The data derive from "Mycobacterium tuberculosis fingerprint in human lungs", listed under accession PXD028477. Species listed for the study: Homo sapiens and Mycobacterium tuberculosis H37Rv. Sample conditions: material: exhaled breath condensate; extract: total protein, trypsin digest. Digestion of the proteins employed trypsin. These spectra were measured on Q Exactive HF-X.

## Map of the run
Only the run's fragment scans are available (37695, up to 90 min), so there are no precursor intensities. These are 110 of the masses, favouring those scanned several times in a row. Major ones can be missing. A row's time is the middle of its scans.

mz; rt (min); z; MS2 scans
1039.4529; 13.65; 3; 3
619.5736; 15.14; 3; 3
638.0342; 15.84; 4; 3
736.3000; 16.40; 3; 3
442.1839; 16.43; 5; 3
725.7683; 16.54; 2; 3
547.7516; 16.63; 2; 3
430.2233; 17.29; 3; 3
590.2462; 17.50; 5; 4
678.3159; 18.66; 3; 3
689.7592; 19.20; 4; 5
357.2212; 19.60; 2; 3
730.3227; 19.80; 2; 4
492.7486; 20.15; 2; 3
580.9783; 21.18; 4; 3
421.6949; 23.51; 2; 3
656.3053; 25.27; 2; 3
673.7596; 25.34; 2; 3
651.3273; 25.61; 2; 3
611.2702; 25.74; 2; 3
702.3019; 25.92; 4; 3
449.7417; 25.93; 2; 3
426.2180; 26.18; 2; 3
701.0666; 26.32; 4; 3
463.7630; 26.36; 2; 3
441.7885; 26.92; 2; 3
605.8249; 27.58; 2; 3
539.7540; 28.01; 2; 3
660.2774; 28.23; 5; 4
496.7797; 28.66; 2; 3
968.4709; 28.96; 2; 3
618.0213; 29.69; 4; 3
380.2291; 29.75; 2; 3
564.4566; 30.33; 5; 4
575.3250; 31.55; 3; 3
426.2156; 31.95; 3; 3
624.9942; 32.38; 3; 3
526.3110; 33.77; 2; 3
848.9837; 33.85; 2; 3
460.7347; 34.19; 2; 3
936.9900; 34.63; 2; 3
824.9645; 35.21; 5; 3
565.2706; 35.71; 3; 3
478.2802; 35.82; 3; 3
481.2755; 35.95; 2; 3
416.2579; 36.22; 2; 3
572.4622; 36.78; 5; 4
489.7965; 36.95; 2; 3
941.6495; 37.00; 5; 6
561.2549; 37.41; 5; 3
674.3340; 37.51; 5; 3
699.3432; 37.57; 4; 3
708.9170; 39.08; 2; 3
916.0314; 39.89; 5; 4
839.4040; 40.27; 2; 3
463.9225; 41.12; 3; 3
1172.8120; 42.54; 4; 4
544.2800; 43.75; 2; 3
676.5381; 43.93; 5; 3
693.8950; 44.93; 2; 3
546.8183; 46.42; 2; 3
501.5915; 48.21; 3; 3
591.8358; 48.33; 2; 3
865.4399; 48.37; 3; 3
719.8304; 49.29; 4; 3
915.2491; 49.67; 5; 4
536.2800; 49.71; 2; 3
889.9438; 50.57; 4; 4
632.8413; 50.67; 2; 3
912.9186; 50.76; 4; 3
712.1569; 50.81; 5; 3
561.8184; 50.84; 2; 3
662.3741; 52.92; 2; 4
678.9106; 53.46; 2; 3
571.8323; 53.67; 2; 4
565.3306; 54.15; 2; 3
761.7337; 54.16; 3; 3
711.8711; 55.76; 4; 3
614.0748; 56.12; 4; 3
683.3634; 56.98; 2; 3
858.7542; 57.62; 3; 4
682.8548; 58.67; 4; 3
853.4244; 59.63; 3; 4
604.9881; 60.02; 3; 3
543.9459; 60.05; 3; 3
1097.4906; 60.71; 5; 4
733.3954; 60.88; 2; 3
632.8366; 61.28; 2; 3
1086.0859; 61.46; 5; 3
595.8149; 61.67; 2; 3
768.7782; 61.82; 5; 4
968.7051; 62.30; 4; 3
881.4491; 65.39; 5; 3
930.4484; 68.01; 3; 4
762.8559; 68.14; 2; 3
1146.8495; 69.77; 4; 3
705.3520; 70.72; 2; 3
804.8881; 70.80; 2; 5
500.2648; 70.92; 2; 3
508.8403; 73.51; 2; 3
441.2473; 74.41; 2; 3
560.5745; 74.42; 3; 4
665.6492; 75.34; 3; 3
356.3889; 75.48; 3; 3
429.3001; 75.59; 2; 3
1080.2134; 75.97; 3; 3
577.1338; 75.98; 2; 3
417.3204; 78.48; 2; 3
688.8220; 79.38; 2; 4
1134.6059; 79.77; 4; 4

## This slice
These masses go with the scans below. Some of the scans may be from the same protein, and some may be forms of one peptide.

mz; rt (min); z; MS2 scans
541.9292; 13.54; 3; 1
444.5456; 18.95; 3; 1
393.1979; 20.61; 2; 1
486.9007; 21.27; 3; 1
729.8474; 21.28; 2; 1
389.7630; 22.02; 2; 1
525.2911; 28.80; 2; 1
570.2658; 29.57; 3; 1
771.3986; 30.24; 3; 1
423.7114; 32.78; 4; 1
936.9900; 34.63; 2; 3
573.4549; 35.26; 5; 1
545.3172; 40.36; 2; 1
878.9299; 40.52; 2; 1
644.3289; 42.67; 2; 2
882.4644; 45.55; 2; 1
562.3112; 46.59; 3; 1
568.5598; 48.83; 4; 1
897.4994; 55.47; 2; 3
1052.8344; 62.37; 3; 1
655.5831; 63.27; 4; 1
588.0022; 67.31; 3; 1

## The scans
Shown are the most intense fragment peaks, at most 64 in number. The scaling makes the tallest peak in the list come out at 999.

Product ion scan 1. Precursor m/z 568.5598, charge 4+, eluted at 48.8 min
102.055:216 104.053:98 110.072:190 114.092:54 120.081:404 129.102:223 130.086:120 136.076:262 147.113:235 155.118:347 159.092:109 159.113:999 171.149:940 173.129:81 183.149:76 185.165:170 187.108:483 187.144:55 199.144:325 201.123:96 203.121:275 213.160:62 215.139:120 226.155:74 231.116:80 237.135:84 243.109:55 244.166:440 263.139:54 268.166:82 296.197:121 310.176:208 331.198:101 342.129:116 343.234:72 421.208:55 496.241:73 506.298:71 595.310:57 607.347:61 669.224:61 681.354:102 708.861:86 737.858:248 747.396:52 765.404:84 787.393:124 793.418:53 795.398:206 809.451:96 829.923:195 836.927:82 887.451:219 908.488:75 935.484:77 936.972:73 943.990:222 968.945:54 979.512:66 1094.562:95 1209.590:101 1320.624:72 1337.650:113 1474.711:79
What it could be:
#1 VVSVLTVVHQDWLNGK(cam)EYK | 55%
#2 VVSVLTVVHQDWLNGKE(cam)YK | 20%
Positional isomers that this scan does not fully resolve.
Peak assignments under the best match: 147.113 (y1), 310.176 (y2), 681.354 (y5), 795.398 (y6), 908.488 (y7), 1094.562 (y8), 1209.590 (y9), 1337.650 (y10), 1474.711 (y11), 737.858 (y11^2), 787.393 (y12^2), 836.927 (y13^2), 887.451 (y14^2), 943.990 (y15^2), 199.144 (b2), 129.102 (y1-18), 130.086 (y1-17), 421.208 (y3-18), 1320.624 (y10-17), 935.484 (y15-17^2), 268.166 (b3-18), 171.149 (a2), 159.113 (int(VS-28)), 173.129 (int(TV-28)), 185.165 (int(VL-28)), 187.108 (int(VS)), 187.144 (int(LT-28)), 201.123 (int(TV)), 213.160 (int(VL)), 215.139 (int(LT)), 237.135 (int(VH)), 102.055 (E immonium), 110.072 (H immonium), 136.076 (Y immonium), 159.092 (W immonium)

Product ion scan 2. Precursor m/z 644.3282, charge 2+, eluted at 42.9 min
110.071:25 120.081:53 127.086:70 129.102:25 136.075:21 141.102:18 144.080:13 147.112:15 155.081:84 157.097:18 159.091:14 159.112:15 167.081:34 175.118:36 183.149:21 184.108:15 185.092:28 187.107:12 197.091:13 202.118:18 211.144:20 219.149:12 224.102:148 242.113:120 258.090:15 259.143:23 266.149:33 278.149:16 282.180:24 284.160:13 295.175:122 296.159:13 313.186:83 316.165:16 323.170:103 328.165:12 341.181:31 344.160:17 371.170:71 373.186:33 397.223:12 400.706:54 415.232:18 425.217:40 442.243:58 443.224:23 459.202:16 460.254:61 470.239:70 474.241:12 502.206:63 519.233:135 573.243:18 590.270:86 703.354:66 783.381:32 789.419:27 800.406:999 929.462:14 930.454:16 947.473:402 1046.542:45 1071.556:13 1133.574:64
What it could be:
#1 GPSVFPLAPC(cam)SR | 99%
Peak assignments: 175.118 (y1), 519.233 (y4), 590.270 (y5), 703.354 (y6), 800.406 (y7), 400.706 (y7^2), 947.473 (y8), 474.241 (y8^2), 1046.542 (y9), 1133.574 (y10), 155.081 (b2), 242.113 (b3), 341.181 (b4), 502.206 (y4-17), 573.243 (y5-17), 783.381 (y7-17), 929.462 (y8-18), 930.454 (y8-17), 224.102 (b3-18), 323.170 (b4-18), 470.239 (b5-18), 127.086 (a2), 313.186 (a4), 157.097 (int(PS-28)), 159.112 (int(SV-28)), 167.081 (int(PS-18)), 183.149 (int(PL-28)), 185.092 (int(PS)), 187.107 (int(SV)), 211.144 (int(PL)), 258.090 (int(PC(cam))), 266.149 (int(PSV-18)), 282.180 (int(PLA)), 284.160 (int(PSV)), 120.081 (F immonium)

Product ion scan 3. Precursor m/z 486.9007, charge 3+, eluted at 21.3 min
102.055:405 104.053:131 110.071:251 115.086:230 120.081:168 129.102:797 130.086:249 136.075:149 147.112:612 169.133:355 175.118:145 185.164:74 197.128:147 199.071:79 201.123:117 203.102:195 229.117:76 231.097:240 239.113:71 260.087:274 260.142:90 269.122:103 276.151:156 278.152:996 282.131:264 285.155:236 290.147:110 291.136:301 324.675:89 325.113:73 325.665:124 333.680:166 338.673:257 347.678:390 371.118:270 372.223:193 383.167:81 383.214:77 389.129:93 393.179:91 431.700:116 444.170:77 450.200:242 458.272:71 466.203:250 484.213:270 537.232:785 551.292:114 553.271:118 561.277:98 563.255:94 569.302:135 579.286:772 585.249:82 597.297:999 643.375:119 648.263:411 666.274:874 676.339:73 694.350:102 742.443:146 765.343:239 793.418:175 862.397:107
What it could be:
#1 SGTHTLPVESGDMK | 99%
Peak assignments: 147.112 (y1), 278.152 (y2), 393.179 (y3), 450.200 (y4), 537.232 (y5), 269.122 (y5^2), 666.274 (y6), 765.343 (y7), 862.397 (y8), 431.700 (y8^2), 383.167 (b4), 484.213 (b5), 597.297 (b6), 694.350 (b7), 347.678 (b7^2), 793.418 (b8), 129.102 (y1-18), 130.086 (y1-17), 260.142 (y2-18), 648.263 (y6-18), 466.203 (b5-18), 579.286 (b6-18), 290.147 (b6-18^2), 676.339 (b7-18), 338.673 (b7-18^2), 569.302 (a6), 169.133 (int(PV-28)), 197.128 (int(PV)), 201.123 (int(VE-28)), 229.117 (int(VE)), 239.113 (int(TH)), 260.087 (int(SGD)), 389.129 (int(ESGD)), 585.249 (int(PVESGD)), 102.055 (E immonium), 104.053 (M immonium), 110.071 (H immonium)

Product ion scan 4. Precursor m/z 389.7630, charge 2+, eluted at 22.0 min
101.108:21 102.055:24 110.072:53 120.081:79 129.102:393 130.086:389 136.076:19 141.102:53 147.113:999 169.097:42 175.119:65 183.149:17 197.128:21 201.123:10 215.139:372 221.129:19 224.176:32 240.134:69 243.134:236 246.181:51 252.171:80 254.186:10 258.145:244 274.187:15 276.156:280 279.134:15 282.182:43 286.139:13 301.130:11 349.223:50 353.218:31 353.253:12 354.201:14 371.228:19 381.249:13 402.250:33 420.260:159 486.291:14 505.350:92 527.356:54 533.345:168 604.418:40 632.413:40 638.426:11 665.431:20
What it could be:
#1 KPPPLVK | 70%
Peak assignments: 147.113 (y1), 246.181 (y2), 420.260 (b4), 533.345 (b5), 632.413 (b6), 129.102 (y1-18), 130.086 (y1-17), 402.250 (b4-18), 101.108 (a1), 505.350 (a5), 604.418 (a6), 381.249 (precursor-17^2)

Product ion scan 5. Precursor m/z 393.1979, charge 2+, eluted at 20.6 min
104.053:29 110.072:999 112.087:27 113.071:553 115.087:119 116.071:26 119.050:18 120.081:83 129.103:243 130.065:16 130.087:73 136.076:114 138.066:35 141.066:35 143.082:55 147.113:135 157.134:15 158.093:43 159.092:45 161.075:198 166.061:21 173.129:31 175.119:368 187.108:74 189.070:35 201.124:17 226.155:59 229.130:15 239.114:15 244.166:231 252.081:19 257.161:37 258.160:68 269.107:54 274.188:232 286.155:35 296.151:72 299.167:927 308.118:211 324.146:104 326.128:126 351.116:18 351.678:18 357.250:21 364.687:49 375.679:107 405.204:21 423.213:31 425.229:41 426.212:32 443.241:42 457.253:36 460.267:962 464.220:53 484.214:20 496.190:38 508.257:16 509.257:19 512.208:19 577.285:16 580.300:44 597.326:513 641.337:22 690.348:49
What it could be: no peptide assigned

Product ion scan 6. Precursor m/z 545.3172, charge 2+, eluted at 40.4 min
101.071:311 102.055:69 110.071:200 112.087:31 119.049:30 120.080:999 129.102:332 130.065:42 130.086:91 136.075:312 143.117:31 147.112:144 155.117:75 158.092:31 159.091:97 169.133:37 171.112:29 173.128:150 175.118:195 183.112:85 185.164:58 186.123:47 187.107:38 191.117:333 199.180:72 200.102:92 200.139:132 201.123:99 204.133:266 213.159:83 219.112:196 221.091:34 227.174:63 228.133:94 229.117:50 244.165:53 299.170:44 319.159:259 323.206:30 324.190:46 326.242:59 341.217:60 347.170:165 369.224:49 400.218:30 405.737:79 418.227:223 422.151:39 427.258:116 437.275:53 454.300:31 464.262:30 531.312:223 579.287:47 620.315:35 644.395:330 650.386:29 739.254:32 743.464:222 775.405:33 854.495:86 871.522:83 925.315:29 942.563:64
What it could be:
#1 FAQVLLVDGK | 99%
Peak assignments: 147.112 (y1), 204.133 (y2), 319.159 (y3), 418.227 (y4), 531.312 (y5), 644.395 (y6), 743.464 (y7), 871.522 (y8), 942.563 (y9), 219.112 (b2), 347.170 (b3), 129.102 (y1-18), 130.086 (y1-17), 186.123 (y2-18), 187.107 (y2-17), 400.218 (y4-18), 854.495 (y8-17), 427.258 (y8-18^2), 191.117 (a2), 185.164 (int(VL-28)), 199.180 (int(LL-28)), 200.102 (int(AQ)), 200.139 (int(QV-28)), 213.159 (int(VL)), 227.174 (int(LL)), 228.133 (int(QV)), 299.170 (int(AQV)), 326.242 (int(VLL)), 341.217 (int(QVL)), 454.300 (int(QVLL)), 101.071 (Q immonium), 120.080 (F immonium)

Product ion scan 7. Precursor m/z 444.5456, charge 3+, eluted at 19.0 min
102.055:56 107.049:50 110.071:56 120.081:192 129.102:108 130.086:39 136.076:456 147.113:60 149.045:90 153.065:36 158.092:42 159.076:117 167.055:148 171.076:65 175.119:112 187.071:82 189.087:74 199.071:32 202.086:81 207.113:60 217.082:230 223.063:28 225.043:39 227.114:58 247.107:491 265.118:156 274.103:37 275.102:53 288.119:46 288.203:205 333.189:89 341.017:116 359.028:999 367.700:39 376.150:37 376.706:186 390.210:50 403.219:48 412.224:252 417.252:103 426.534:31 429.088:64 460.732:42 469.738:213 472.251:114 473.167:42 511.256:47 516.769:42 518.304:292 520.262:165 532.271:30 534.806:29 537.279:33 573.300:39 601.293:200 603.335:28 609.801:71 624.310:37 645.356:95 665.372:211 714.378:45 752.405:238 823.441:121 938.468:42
What it could be:
#1 EYTDASFTNRK | 99%
Peak assignments: 147.113 (y1), 417.252 (y3), 518.304 (y4), 665.372 (y5), 333.189 (y5^2), 752.405 (y6), 376.706 (y6^2), 823.441 (y7), 412.224 (y7^2), 938.468 (y8), 469.738 (y8^2), 520.262 (y9^2), 129.102 (y1-18), 130.086 (y1-17), 367.700 (y6-18^2), 403.219 (y7-18^2), 460.732 (y8-18^2), 511.256 (y9-18^2), 275.102 (b2-18), 376.150 (b3-18), 102.055 (a1), 265.118 (a2), 159.076 (int(AS)), 187.071 (int(DA)), 189.087 (int(TD-28)), 199.071 (int(TD-18)), 217.082 (int(TD)), 274.103 (int(DAS)), 288.119 (int(TDA)), 120.081 (F immonium), 136.076 (Y immonium)

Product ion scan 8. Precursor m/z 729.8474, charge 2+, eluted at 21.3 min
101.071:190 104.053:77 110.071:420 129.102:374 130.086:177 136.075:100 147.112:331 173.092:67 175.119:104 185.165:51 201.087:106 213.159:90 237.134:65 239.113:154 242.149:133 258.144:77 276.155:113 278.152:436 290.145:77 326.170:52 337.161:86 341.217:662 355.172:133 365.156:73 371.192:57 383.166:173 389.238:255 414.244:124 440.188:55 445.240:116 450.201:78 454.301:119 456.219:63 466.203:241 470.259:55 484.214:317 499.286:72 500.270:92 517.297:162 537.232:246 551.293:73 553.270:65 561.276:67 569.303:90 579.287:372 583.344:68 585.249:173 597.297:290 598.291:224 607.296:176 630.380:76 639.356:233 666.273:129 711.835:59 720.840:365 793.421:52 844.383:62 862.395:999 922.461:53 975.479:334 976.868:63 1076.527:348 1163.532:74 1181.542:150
The same neutral mass as scan 3, at another charge and at about the same time. Recurring here: that scan's b6, b8, y1, y2, y4, y5, y6 and y8.
What it could be:
#1 SGTHTLPVESGDMK | 99%
Peak assignments: 147.112 (y1), 278.152 (y2), 450.201 (y4), 537.232 (y5), 666.273 (y6), 862.395 (y8), 975.479 (y9), 1076.527 (y10), 607.296 (y11^2), 383.166 (b4), 484.214 (b5), 597.297 (b6), 793.421 (b8), 922.461 (b9), 1181.542 (b12), 129.102 (y1-18), 130.086 (y1-17), 844.383 (y8-18), 598.291 (y11-18^2), 365.156 (b4-18), 466.203 (b5-18), 579.287 (b6-18), 1163.532 (b12-18), 355.172 (a4), 456.219 (a5), 569.303 (a6), 720.840 (precursor-18^2), 239.113 (int(TH)), 326.170 (int(PVE)), 585.249 (int(PVESGD)), 104.053 (M immonium), 110.071 (H immonium)

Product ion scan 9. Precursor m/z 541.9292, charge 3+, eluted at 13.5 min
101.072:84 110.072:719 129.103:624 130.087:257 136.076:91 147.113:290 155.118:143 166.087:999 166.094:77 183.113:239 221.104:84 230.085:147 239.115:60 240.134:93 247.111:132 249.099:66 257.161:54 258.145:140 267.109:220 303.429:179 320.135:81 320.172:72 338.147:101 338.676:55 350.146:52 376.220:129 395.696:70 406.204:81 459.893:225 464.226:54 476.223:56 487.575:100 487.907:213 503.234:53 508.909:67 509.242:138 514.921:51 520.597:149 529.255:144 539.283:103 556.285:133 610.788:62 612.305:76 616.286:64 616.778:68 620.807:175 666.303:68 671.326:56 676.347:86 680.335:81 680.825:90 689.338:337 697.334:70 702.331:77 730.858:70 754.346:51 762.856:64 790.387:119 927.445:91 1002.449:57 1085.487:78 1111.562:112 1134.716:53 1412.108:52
What it could be:
#1 VM(ox)HEALHNHYTQK | 99%
Peak assignments: 147.113 (y1), 376.220 (y3), 539.283 (y4), 676.347 (y5), 338.676 (y5^2), 790.387 (y6), 395.696 (y6^2), 927.445 (y7), 464.226 (y7^2), 1111.562 (y9), 556.285 (y9^2), 620.807 (y10^2), 689.338 (y11^2), 459.893 (y11^3), 762.856 (y12^2), 508.909 (y12^3), 247.111 (b2), 697.334 (b6), 1085.487 (b9), 129.103 (y1-18), 130.087 (y1-17), 257.161 (y2-18), 258.145 (y2-17), 680.335 (y11-18^2), 680.825 (y11-17^2), 730.858 (y12-64^2), 754.346 (y12-17^2), 183.113 (b2-64), 320.172 (b3-64), 666.303 (b11-18^2), 520.597 (precursor-64^3), 239.115 (int(HE-28)), 249.099 (int(HE-18)), 267.109 (int(HE)), 320.135 (int(HEA-18)), 338.147 (int(HEA)), 101.072 (Q immonium), 110.072 (H immonium), 136.076 (Y immonium)

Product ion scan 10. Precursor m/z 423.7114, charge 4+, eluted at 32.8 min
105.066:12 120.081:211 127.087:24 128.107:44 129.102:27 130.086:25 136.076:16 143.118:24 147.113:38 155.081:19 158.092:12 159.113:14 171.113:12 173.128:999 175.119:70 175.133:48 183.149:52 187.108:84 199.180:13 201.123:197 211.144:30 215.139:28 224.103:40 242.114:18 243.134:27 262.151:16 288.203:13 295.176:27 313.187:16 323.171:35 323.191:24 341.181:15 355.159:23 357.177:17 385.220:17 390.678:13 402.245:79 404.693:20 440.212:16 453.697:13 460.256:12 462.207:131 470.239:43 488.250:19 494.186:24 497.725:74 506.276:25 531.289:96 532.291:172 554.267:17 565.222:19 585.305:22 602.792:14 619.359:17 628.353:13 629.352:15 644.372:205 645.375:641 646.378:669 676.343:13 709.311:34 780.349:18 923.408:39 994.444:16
Against scan 2, the neutral mass is about 404.17 Da heavier. Recurring here: scan 2's b2, b3 and b4. Shifted by that mass, divided by the ion's charge: scan 2's y4 to 923.408 (y8 here), y5 to 994.444 (y9 here), y7^2 to 602.792 (y11^2 here).
What it could be:
#1 GPSVFPLAPC(cam)SRSTSE | 80%
Peak assignments: 923.408 (y8), 462.207 (y8^2), 994.444 (y9), 497.725 (y9^2), 554.267 (y10^2), 602.792 (y11^2), 155.081 (b2), 242.114 (b3), 341.181 (b4), 488.250 (b5), 585.305 (b6), 453.697 (y8-17^2), 224.103 (b3-18), 323.171 (b4-18), 470.239 (b5-18), 127.087 (a2), 313.187 (a4), 460.256 (a5), 120.081 (F immonium)

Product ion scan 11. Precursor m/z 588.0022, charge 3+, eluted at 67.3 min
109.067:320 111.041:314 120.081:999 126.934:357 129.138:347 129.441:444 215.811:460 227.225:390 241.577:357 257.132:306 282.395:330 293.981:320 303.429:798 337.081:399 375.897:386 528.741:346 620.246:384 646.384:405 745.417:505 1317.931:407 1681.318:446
What it could be: unassigned

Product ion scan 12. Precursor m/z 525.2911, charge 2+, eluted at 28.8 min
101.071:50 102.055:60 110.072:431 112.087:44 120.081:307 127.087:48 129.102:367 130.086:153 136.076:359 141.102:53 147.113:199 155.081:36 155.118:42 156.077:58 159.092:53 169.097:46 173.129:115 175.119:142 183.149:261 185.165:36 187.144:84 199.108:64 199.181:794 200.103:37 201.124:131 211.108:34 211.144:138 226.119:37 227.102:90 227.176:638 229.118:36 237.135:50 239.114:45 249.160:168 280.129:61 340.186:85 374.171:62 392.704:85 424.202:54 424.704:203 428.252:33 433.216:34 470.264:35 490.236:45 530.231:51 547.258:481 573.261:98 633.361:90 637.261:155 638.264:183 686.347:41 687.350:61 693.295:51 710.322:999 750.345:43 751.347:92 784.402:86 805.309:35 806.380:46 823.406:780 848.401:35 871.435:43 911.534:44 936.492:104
What it could be:
#1 LLIYGNSNR | 99%
Peak assignments: 175.119 (y1), 490.236 (y4), 547.258 (y5), 710.322 (y6), 823.406 (y7), 936.492 (y8), 227.176 (b2), 530.231 (y5-17), 693.295 (y6-17), 806.380 (y7-17), 199.181 (a2), 112.087 (R-17 immonium), 136.076 (Y immonium)

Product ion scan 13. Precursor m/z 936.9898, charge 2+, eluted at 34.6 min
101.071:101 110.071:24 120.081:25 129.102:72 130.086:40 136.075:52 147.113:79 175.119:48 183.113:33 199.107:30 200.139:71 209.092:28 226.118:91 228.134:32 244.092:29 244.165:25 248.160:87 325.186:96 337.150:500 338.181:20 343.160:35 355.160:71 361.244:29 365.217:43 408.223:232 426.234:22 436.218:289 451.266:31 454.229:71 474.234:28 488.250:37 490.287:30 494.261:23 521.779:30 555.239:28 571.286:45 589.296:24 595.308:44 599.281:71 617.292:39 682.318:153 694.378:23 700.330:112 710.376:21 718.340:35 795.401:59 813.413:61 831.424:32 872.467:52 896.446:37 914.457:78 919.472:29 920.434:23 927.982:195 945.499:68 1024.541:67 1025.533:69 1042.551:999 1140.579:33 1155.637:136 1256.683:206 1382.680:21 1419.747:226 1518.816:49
What it could be:
#1 EPQVYTLPPSRDELTK | 99%
Peak assignments: 147.113 (y1), 248.160 (y2), 361.244 (y3), 490.287 (y4), 945.499 (y8), 1042.551 (y9), 521.779 (y9^2), 1155.637 (y10), 1256.683 (y11), 1419.747 (y12), 710.376 (y12^2), 1518.816 (y13), 872.467 (y15^2), 355.160 (b3), 454.229 (b4), 617.292 (b5), 718.340 (b6), 831.424 (b7), 1025.533 (b9), 813.413 (b14^2), 129.102 (y1-18), 130.086 (y1-17), 1024.541 (y9-18), 209.092 (b2-18), 337.150 (b3-18), 436.218 (b4-18), 599.281 (b5-18), 700.330 (b6-18), 199.107 (a2), 426.234 (a4), 589.296 (a5), 927.982 (precursor-18^2), 200.139 (int(QV-28)), 226.118 (int(PQ)), 228.134 (int(QV)), 325.186 (int(PQV)), 488.250 (int(PQVY)), 682.318 (int(PPSRDE)), 101.071 (Q immonium), 136.075 (Y immonium)

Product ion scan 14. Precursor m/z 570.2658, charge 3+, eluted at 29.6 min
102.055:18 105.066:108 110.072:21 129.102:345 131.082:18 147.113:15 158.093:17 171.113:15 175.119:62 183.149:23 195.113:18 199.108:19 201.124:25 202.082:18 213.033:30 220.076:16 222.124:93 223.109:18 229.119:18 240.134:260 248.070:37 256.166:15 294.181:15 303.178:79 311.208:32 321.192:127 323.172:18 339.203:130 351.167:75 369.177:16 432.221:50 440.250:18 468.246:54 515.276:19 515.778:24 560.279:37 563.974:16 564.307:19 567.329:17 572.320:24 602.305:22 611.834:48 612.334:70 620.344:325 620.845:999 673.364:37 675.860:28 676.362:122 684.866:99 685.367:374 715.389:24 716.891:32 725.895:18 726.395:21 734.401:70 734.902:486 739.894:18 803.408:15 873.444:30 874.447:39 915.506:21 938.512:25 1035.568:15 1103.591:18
What it could be:
#1 SC(cam)PTC(cam)STSLLNGHFK | 85%
Peak assignments: 147.113 (y1), 294.181 (y2), 602.305 (y5), 715.389 (y6), 915.506 (y8), 1103.591 (y10), 248.070 (b2), 129.102 (y1-18), 220.076 (a2), 110.072 (H immonium)

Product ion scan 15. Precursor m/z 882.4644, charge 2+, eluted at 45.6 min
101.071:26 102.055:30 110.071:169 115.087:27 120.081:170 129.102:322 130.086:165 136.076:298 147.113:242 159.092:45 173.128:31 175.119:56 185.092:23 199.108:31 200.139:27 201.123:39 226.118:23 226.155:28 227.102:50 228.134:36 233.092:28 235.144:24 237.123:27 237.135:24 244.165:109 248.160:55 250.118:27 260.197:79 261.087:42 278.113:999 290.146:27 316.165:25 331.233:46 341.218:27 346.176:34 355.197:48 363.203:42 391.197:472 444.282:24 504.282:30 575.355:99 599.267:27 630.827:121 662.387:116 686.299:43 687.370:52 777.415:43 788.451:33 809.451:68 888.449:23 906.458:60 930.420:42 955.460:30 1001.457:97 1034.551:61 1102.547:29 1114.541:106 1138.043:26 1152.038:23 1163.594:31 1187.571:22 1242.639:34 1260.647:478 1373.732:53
What it could be:
#1 YNILPEKEDSPFALK | 99%
Peak assignments: 147.113 (y1), 260.197 (y2), 331.233 (y3), 575.355 (y5), 662.387 (y6), 777.415 (y7), 906.458 (y8), 1034.551 (y9), 1163.594 (y10), 1260.647 (y11), 630.827 (y11^2), 1373.732 (y12), 687.370 (y12^2), 278.113 (b2), 391.197 (b3), 504.282 (b4), 1102.547 (b9), 129.102 (y1-18), 130.086 (y1-17), 888.449 (y8-18), 1242.639 (y11-18), 261.087 (b2-17), 250.118 (a2), 363.203 (a3), 185.092 (int(SP)), 199.108 (int(PE-28)), 200.139 (int(NI-28)), 227.102 (int(PE)), 228.134 (int(NI)), 316.165 (int(PFA)), 341.218 (int(NIL)), 355.197 (int(PEK)), 599.267 (int(PEKED)), 686.299 (int(PEKEDS)), 102.055 (E immonium), 120.081 (F immonium), 136.076 (Y immonium)

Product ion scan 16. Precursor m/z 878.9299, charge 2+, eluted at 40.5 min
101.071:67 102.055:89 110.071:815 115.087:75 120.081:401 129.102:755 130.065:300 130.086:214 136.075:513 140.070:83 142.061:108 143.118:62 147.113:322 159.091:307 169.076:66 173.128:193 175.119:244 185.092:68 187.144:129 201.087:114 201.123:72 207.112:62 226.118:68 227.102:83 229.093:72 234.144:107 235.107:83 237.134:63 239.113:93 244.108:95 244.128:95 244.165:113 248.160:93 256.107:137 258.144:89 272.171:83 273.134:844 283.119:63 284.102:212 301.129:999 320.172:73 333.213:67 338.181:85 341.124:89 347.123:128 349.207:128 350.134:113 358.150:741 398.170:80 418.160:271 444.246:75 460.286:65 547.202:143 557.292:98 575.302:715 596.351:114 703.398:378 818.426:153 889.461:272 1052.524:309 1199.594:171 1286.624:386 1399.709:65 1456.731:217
What it could be:
#1 NWGLSFYADKPETTK | 99%
Peak assignments: 147.113 (y1), 248.160 (y2), 349.207 (y3), 575.302 (y5), 703.398 (y6), 818.426 (y7), 889.461 (y8), 1052.524 (y9), 1199.594 (y10), 1286.624 (y11), 1399.709 (y12), 1456.731 (y13), 301.129 (b2), 358.150 (b3), 129.102 (y1-18), 130.086 (y1-17), 557.292 (y5-18), 283.119 (b2-18), 284.102 (b2-17), 341.124 (b3-17), 273.134 (a2), 173.128 (int(LS-28)), 201.123 (int(LS)), 207.112 (int(SF-28)), 227.102 (int(PE)), 235.107 (int(SF)), 244.108 (int(WG)), 244.128 (int(DK)), 258.144 (int(GLS)), 350.134 (int(YAD)), 398.170 (int(SFY)), 102.055 (E immonium), 120.081 (F immonium), 136.075 (Y immonium), 159.091 (W immonium)

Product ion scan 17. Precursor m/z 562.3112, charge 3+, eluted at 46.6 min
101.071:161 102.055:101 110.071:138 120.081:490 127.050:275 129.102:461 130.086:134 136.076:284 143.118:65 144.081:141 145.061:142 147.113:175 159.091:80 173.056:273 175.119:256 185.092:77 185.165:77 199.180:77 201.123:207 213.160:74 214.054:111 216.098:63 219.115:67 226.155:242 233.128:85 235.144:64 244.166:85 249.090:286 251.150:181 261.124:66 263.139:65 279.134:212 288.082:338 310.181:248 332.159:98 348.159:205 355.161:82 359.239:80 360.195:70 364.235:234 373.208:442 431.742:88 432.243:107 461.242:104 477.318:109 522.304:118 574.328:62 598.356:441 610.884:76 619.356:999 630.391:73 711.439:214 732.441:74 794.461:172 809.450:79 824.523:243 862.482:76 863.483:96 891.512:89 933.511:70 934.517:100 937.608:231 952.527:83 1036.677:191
What it could be:
#1 GDDITM(ox)VLILPKPEK | 99%
Peak assignments: 147.113 (y1), 373.208 (y3), 598.356 (y5), 711.439 (y6), 824.523 (y7), 937.608 (y8), 1036.677 (y9), 173.056 (b2), 288.082 (b3), 129.102 (y1-18), 130.086 (y1-17), 145.061 (a2), 348.159 (int(TM(ox)V)), 360.195 (int(M(ox)VL)), 461.242 (int(ITM(ox)V)), 102.055 (E immonium)
Probably co-isolated: IHLISTQSAIPYALR [z=3] - 175.119 (y1), 251.150 (b2), 359.239 (y3), 364.235 (b3), 477.318 (b4), 522.304 (y4), 619.356 (y5), 732.441 (y6)

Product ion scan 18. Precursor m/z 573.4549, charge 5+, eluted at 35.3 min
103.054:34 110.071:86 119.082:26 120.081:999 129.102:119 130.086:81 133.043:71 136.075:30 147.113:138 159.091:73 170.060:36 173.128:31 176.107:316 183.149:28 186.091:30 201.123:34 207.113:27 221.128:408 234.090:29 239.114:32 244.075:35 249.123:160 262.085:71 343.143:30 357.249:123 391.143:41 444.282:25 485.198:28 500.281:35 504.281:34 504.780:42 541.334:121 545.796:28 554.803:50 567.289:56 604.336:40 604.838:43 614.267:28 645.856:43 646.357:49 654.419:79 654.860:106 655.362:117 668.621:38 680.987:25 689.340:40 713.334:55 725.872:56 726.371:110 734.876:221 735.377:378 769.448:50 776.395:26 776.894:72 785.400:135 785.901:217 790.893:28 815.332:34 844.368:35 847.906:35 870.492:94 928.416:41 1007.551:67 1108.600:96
What it could be:
#1 WQQGNVFSC(cys)SVMHEALHNHYTQK | 35%
Peak assignments: 147.113 (y1), 689.340 (y11^2), 847.906 (y14^2), 668.621 (y16^3), 614.267 (b5), 713.334 (b6), 129.102 (y1-18), 130.086 (y1-17), 110.071 (H immonium), 120.081 (F immonium), 136.075 (Y immonium), 159.091 (W immonium)

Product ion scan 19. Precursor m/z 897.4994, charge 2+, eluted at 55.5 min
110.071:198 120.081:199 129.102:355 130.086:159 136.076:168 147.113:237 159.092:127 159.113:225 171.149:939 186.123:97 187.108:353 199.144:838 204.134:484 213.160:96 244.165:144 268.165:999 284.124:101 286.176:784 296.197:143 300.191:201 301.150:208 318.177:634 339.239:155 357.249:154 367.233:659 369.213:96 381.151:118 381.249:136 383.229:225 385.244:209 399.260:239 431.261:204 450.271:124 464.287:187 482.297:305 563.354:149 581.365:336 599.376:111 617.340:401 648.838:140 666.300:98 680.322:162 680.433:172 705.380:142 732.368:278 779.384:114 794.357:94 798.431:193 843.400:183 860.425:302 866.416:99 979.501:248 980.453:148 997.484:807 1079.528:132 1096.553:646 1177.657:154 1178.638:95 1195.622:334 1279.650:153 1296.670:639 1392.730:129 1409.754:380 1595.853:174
What it could be:
#1 VVSVLTVVHQDWLNGK | 99%
Peak assignments: 147.113 (y1), 204.134 (y2), 318.177 (y3), 431.261 (y4), 617.340 (y5), 732.368 (y6), 860.425 (y7), 997.484 (y8), 1096.553 (y9), 1195.622 (y10), 1296.670 (y11), 648.838 (y11^2), 1409.754 (y12), 705.380 (y12^2), 1595.853 (y14), 798.431 (y14^2), 199.144 (b2), 286.176 (b3), 385.244 (b4), 599.376 (b6), 1177.657 (b11), 129.102 (y1-18), 130.086 (y1-17), 186.123 (y2-18), 187.108 (y2-17), 301.150 (y3-17), 843.400 (y7-17), 980.453 (y8-17), 1079.528 (y9-17), 1279.650 (y11-17), 1392.730 (y12-17), 268.165 (b3-18), 367.233 (b4-18), 581.365 (b6-18), 680.433 (b7-18), 171.149 (a2), 357.249 (a4), 213.160 (int(VL)), 300.191 (int(SVL)), 381.151 (int(HQD)), 399.260 (int(VSVL)), 110.071 (H immonium), 159.092 (W immonium)

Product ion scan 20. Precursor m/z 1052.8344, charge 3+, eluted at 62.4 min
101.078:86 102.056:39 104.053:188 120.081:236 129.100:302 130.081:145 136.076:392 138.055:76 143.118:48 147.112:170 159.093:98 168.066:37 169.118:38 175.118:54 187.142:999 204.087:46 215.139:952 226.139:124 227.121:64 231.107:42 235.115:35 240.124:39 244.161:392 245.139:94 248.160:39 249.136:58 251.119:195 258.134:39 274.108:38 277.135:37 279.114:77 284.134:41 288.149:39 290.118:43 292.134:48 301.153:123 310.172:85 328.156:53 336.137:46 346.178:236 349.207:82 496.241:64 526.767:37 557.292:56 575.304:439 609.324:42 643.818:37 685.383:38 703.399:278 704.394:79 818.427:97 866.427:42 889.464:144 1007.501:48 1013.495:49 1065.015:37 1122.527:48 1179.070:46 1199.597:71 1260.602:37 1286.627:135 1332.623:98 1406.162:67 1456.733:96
Compared with scan 16, this peptide measures about 1399.64 Da heavier. Recurring here: scan 16's y3, y5, y6, y7, y8, y10, y11 and y13.
What it could be:
#1 TLMFGSYLDDEKNWGLSFYADKPETTK | 99%
Peak assignments: 147.112 (y1), 248.160 (y2), 349.207 (y3), 575.304 (y5), 703.399 (y6), 818.427 (y7), 889.464 (y8), 526.767 (y9^2), 1199.597 (y10), 1286.627 (y11), 643.818 (y11^2), 1456.733 (y13), 1007.501 (y17^2), 1065.015 (y18^2), 1122.527 (y19^2), 1179.070 (y20^2), 1260.602 (y21^2), 1332.623 (y23^2), 1406.162 (y24^2), 215.139 (b2), 346.178 (b3), 557.292 (y5-18), 685.383 (y6-18), 187.142 (a2), 251.119 (int(MF-28)), 279.114 (int(MF)), 336.137 (int(MFG)), 102.056 (E immonium), 104.053 (M immonium), 120.081 (F immonium), 136.076 (Y immonium), 159.093 (W immonium)

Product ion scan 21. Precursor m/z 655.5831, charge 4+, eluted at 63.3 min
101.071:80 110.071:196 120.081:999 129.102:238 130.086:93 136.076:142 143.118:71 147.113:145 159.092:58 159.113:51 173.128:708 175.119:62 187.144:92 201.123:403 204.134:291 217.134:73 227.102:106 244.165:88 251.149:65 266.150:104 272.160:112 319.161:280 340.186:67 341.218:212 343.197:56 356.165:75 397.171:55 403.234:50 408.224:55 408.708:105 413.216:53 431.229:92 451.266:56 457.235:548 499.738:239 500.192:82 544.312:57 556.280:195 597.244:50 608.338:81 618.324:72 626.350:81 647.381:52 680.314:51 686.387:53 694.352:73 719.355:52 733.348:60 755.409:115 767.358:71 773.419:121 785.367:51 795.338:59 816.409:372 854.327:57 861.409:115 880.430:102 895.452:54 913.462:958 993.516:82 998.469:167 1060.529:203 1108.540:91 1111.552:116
What it could be:
#1 THTC(cam)PPC(cam)PAPELLGGPSVFLFPPK | 90%
Peak assignments: 147.113 (y1), 244.165 (y2), 341.218 (y3), 500.192 (b4), 597.244 (b5), 854.327 (b7), 129.102 (y1-18), 130.086 (y1-17), 110.071 (H immonium), 120.081 (F immonium)

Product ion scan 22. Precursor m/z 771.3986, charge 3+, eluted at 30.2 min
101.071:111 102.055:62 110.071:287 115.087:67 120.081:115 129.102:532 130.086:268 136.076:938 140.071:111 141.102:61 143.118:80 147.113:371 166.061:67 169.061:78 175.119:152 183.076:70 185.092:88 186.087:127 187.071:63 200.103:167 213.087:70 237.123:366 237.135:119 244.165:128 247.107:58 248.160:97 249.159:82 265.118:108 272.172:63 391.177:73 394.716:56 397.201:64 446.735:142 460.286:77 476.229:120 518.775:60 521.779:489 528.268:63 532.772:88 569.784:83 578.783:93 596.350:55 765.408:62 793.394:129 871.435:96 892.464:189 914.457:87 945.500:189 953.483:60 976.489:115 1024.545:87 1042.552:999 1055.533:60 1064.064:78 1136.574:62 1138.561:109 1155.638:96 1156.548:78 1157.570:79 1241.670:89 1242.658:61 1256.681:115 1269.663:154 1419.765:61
What it could be:
#1 GQPREPQVYTLPPSRDELTK as its M+1 isotope | 90%
Peak assignments: 147.113 (y1), 248.160 (y2), 945.500 (y8), 1042.552 (y9), 521.779 (y9^2), 1155.638 (y10), 1256.681 (y11), 186.087 (b2), 793.394 (b7), 397.201 (b7^2), 892.464 (b8), 446.735 (b8^2), 1055.533 (b9), 528.268 (b9^2), 1269.663 (b11), 129.102 (y1-18), 130.086 (y1-17), 237.135 (y4-17^2), 1024.545 (y9-18), 169.061 (b2-17), 1138.561 (b10-18), 569.784 (b10-18^2), 1241.670 (a11), 185.092 (int(PS)), 237.123 (int(YT-28)), 247.107 (int(YT-18)), 265.118 (int(YT)), 101.071 (Q immonium), 102.055 (E immonium), 136.076 (Y immonium)

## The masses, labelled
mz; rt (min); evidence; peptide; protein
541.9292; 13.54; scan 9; VM(ox)HEALHNHYTQK; Immunoglobulin gamma-1 heavy chain (P0DOX5) (or a close relative)
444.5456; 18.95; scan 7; EYTDASFTNRK; CP
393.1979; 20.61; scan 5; no label; -
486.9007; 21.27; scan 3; SGTHTLPVESGDMK; PZP
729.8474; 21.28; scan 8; SGTHTLPVESGDMK; PZP
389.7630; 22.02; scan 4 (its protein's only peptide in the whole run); KPPPLVK (uncertain); PCLO, if the peptide is right (rests on one peptide)
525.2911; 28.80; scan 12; LLIYGNSNR; IGLV1-40 (or a close relative)
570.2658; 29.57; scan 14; SC(cam)PTC(cam)STSLLNGHFK; ITIH1
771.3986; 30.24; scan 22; GQPREPQVYTLPPSRDELTK as its M+1 isotope; Immunoglobulin gamma-1 heavy chain (P0DOX5) (or a close relative)
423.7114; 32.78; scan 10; GPSVFPLAPC(cam)SRSTSE (uncertain); IGHG2 (or a close relative), if the peptide is right
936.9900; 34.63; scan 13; EPQVYTLPPSRDELTK; Immunoglobulin gamma-1 heavy chain (P0DOX5) (or a close relative)
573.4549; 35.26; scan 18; WQQGNVFSC(cys)SVMHEALHNHYTQK (only a guess); Immunoglobulin gamma-1 heavy chain (P0DOX5) (or a close relative), if the peptide is right
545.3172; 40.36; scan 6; FAQVLLVDGK; PZP
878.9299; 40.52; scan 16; NWGLSFYADKPETTK; ORM2
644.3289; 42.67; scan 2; GPSVFPLAPC(cam)SR; IGHG2 (or a close relative)
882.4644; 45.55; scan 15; YNILPEKEDSPFALK; PZP
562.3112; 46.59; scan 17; GDDITM(ox)VLILPKPEK; SERPINC1
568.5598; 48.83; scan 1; VVSVLTVVHQDWLNGK(cam)EYK (uncertain); IGHG2, if the peptide is right
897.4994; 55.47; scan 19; VVSVLTVVHQDWLNGK; IGHG2
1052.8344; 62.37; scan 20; TLMFGSYLDDEKNWGLSFYADKPETTK; ORM2
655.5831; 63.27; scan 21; THTC(cam)PPC(cam)PAPELLGGPSVFLFPPK; Immunoglobulin gamma-1 heavy chain (P0DOX5) (or a close relative)
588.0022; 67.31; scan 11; no label; -

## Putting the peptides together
- Scans 2 and 19: 2 peptides of Immunoglobulin heavy constant gamma 2 (IGHG2, P01859). These scans cover residues 5-16 and 181-196 of its 395 residues. 1 of the peptides could also come from a close relative. Scans 1 and 10 may belong here too.
- Scans 3, 6, 8 and 15: 3 peptides of Pregnancy zone protein (PZP, P20742). These scans cover residues 362-371, 504-517 and 1336-1350 of its 1482 residues.
- Scans 9, 13, 21 and 22: 4 peptides of Immunoglobulin gamma-1 heavy chain (P0DOX5). These scans cover residues 225-248, 343-362 and 429-441 of its 449 residues. Each could also come from a close relative. Scan 18 may belong here too.
- Scans 16 and 20: 2 peptides of Alpha-1-acid glycoprotein 2 (ORM2, P19652). These scans cover residues 127-153 of its 201 residues.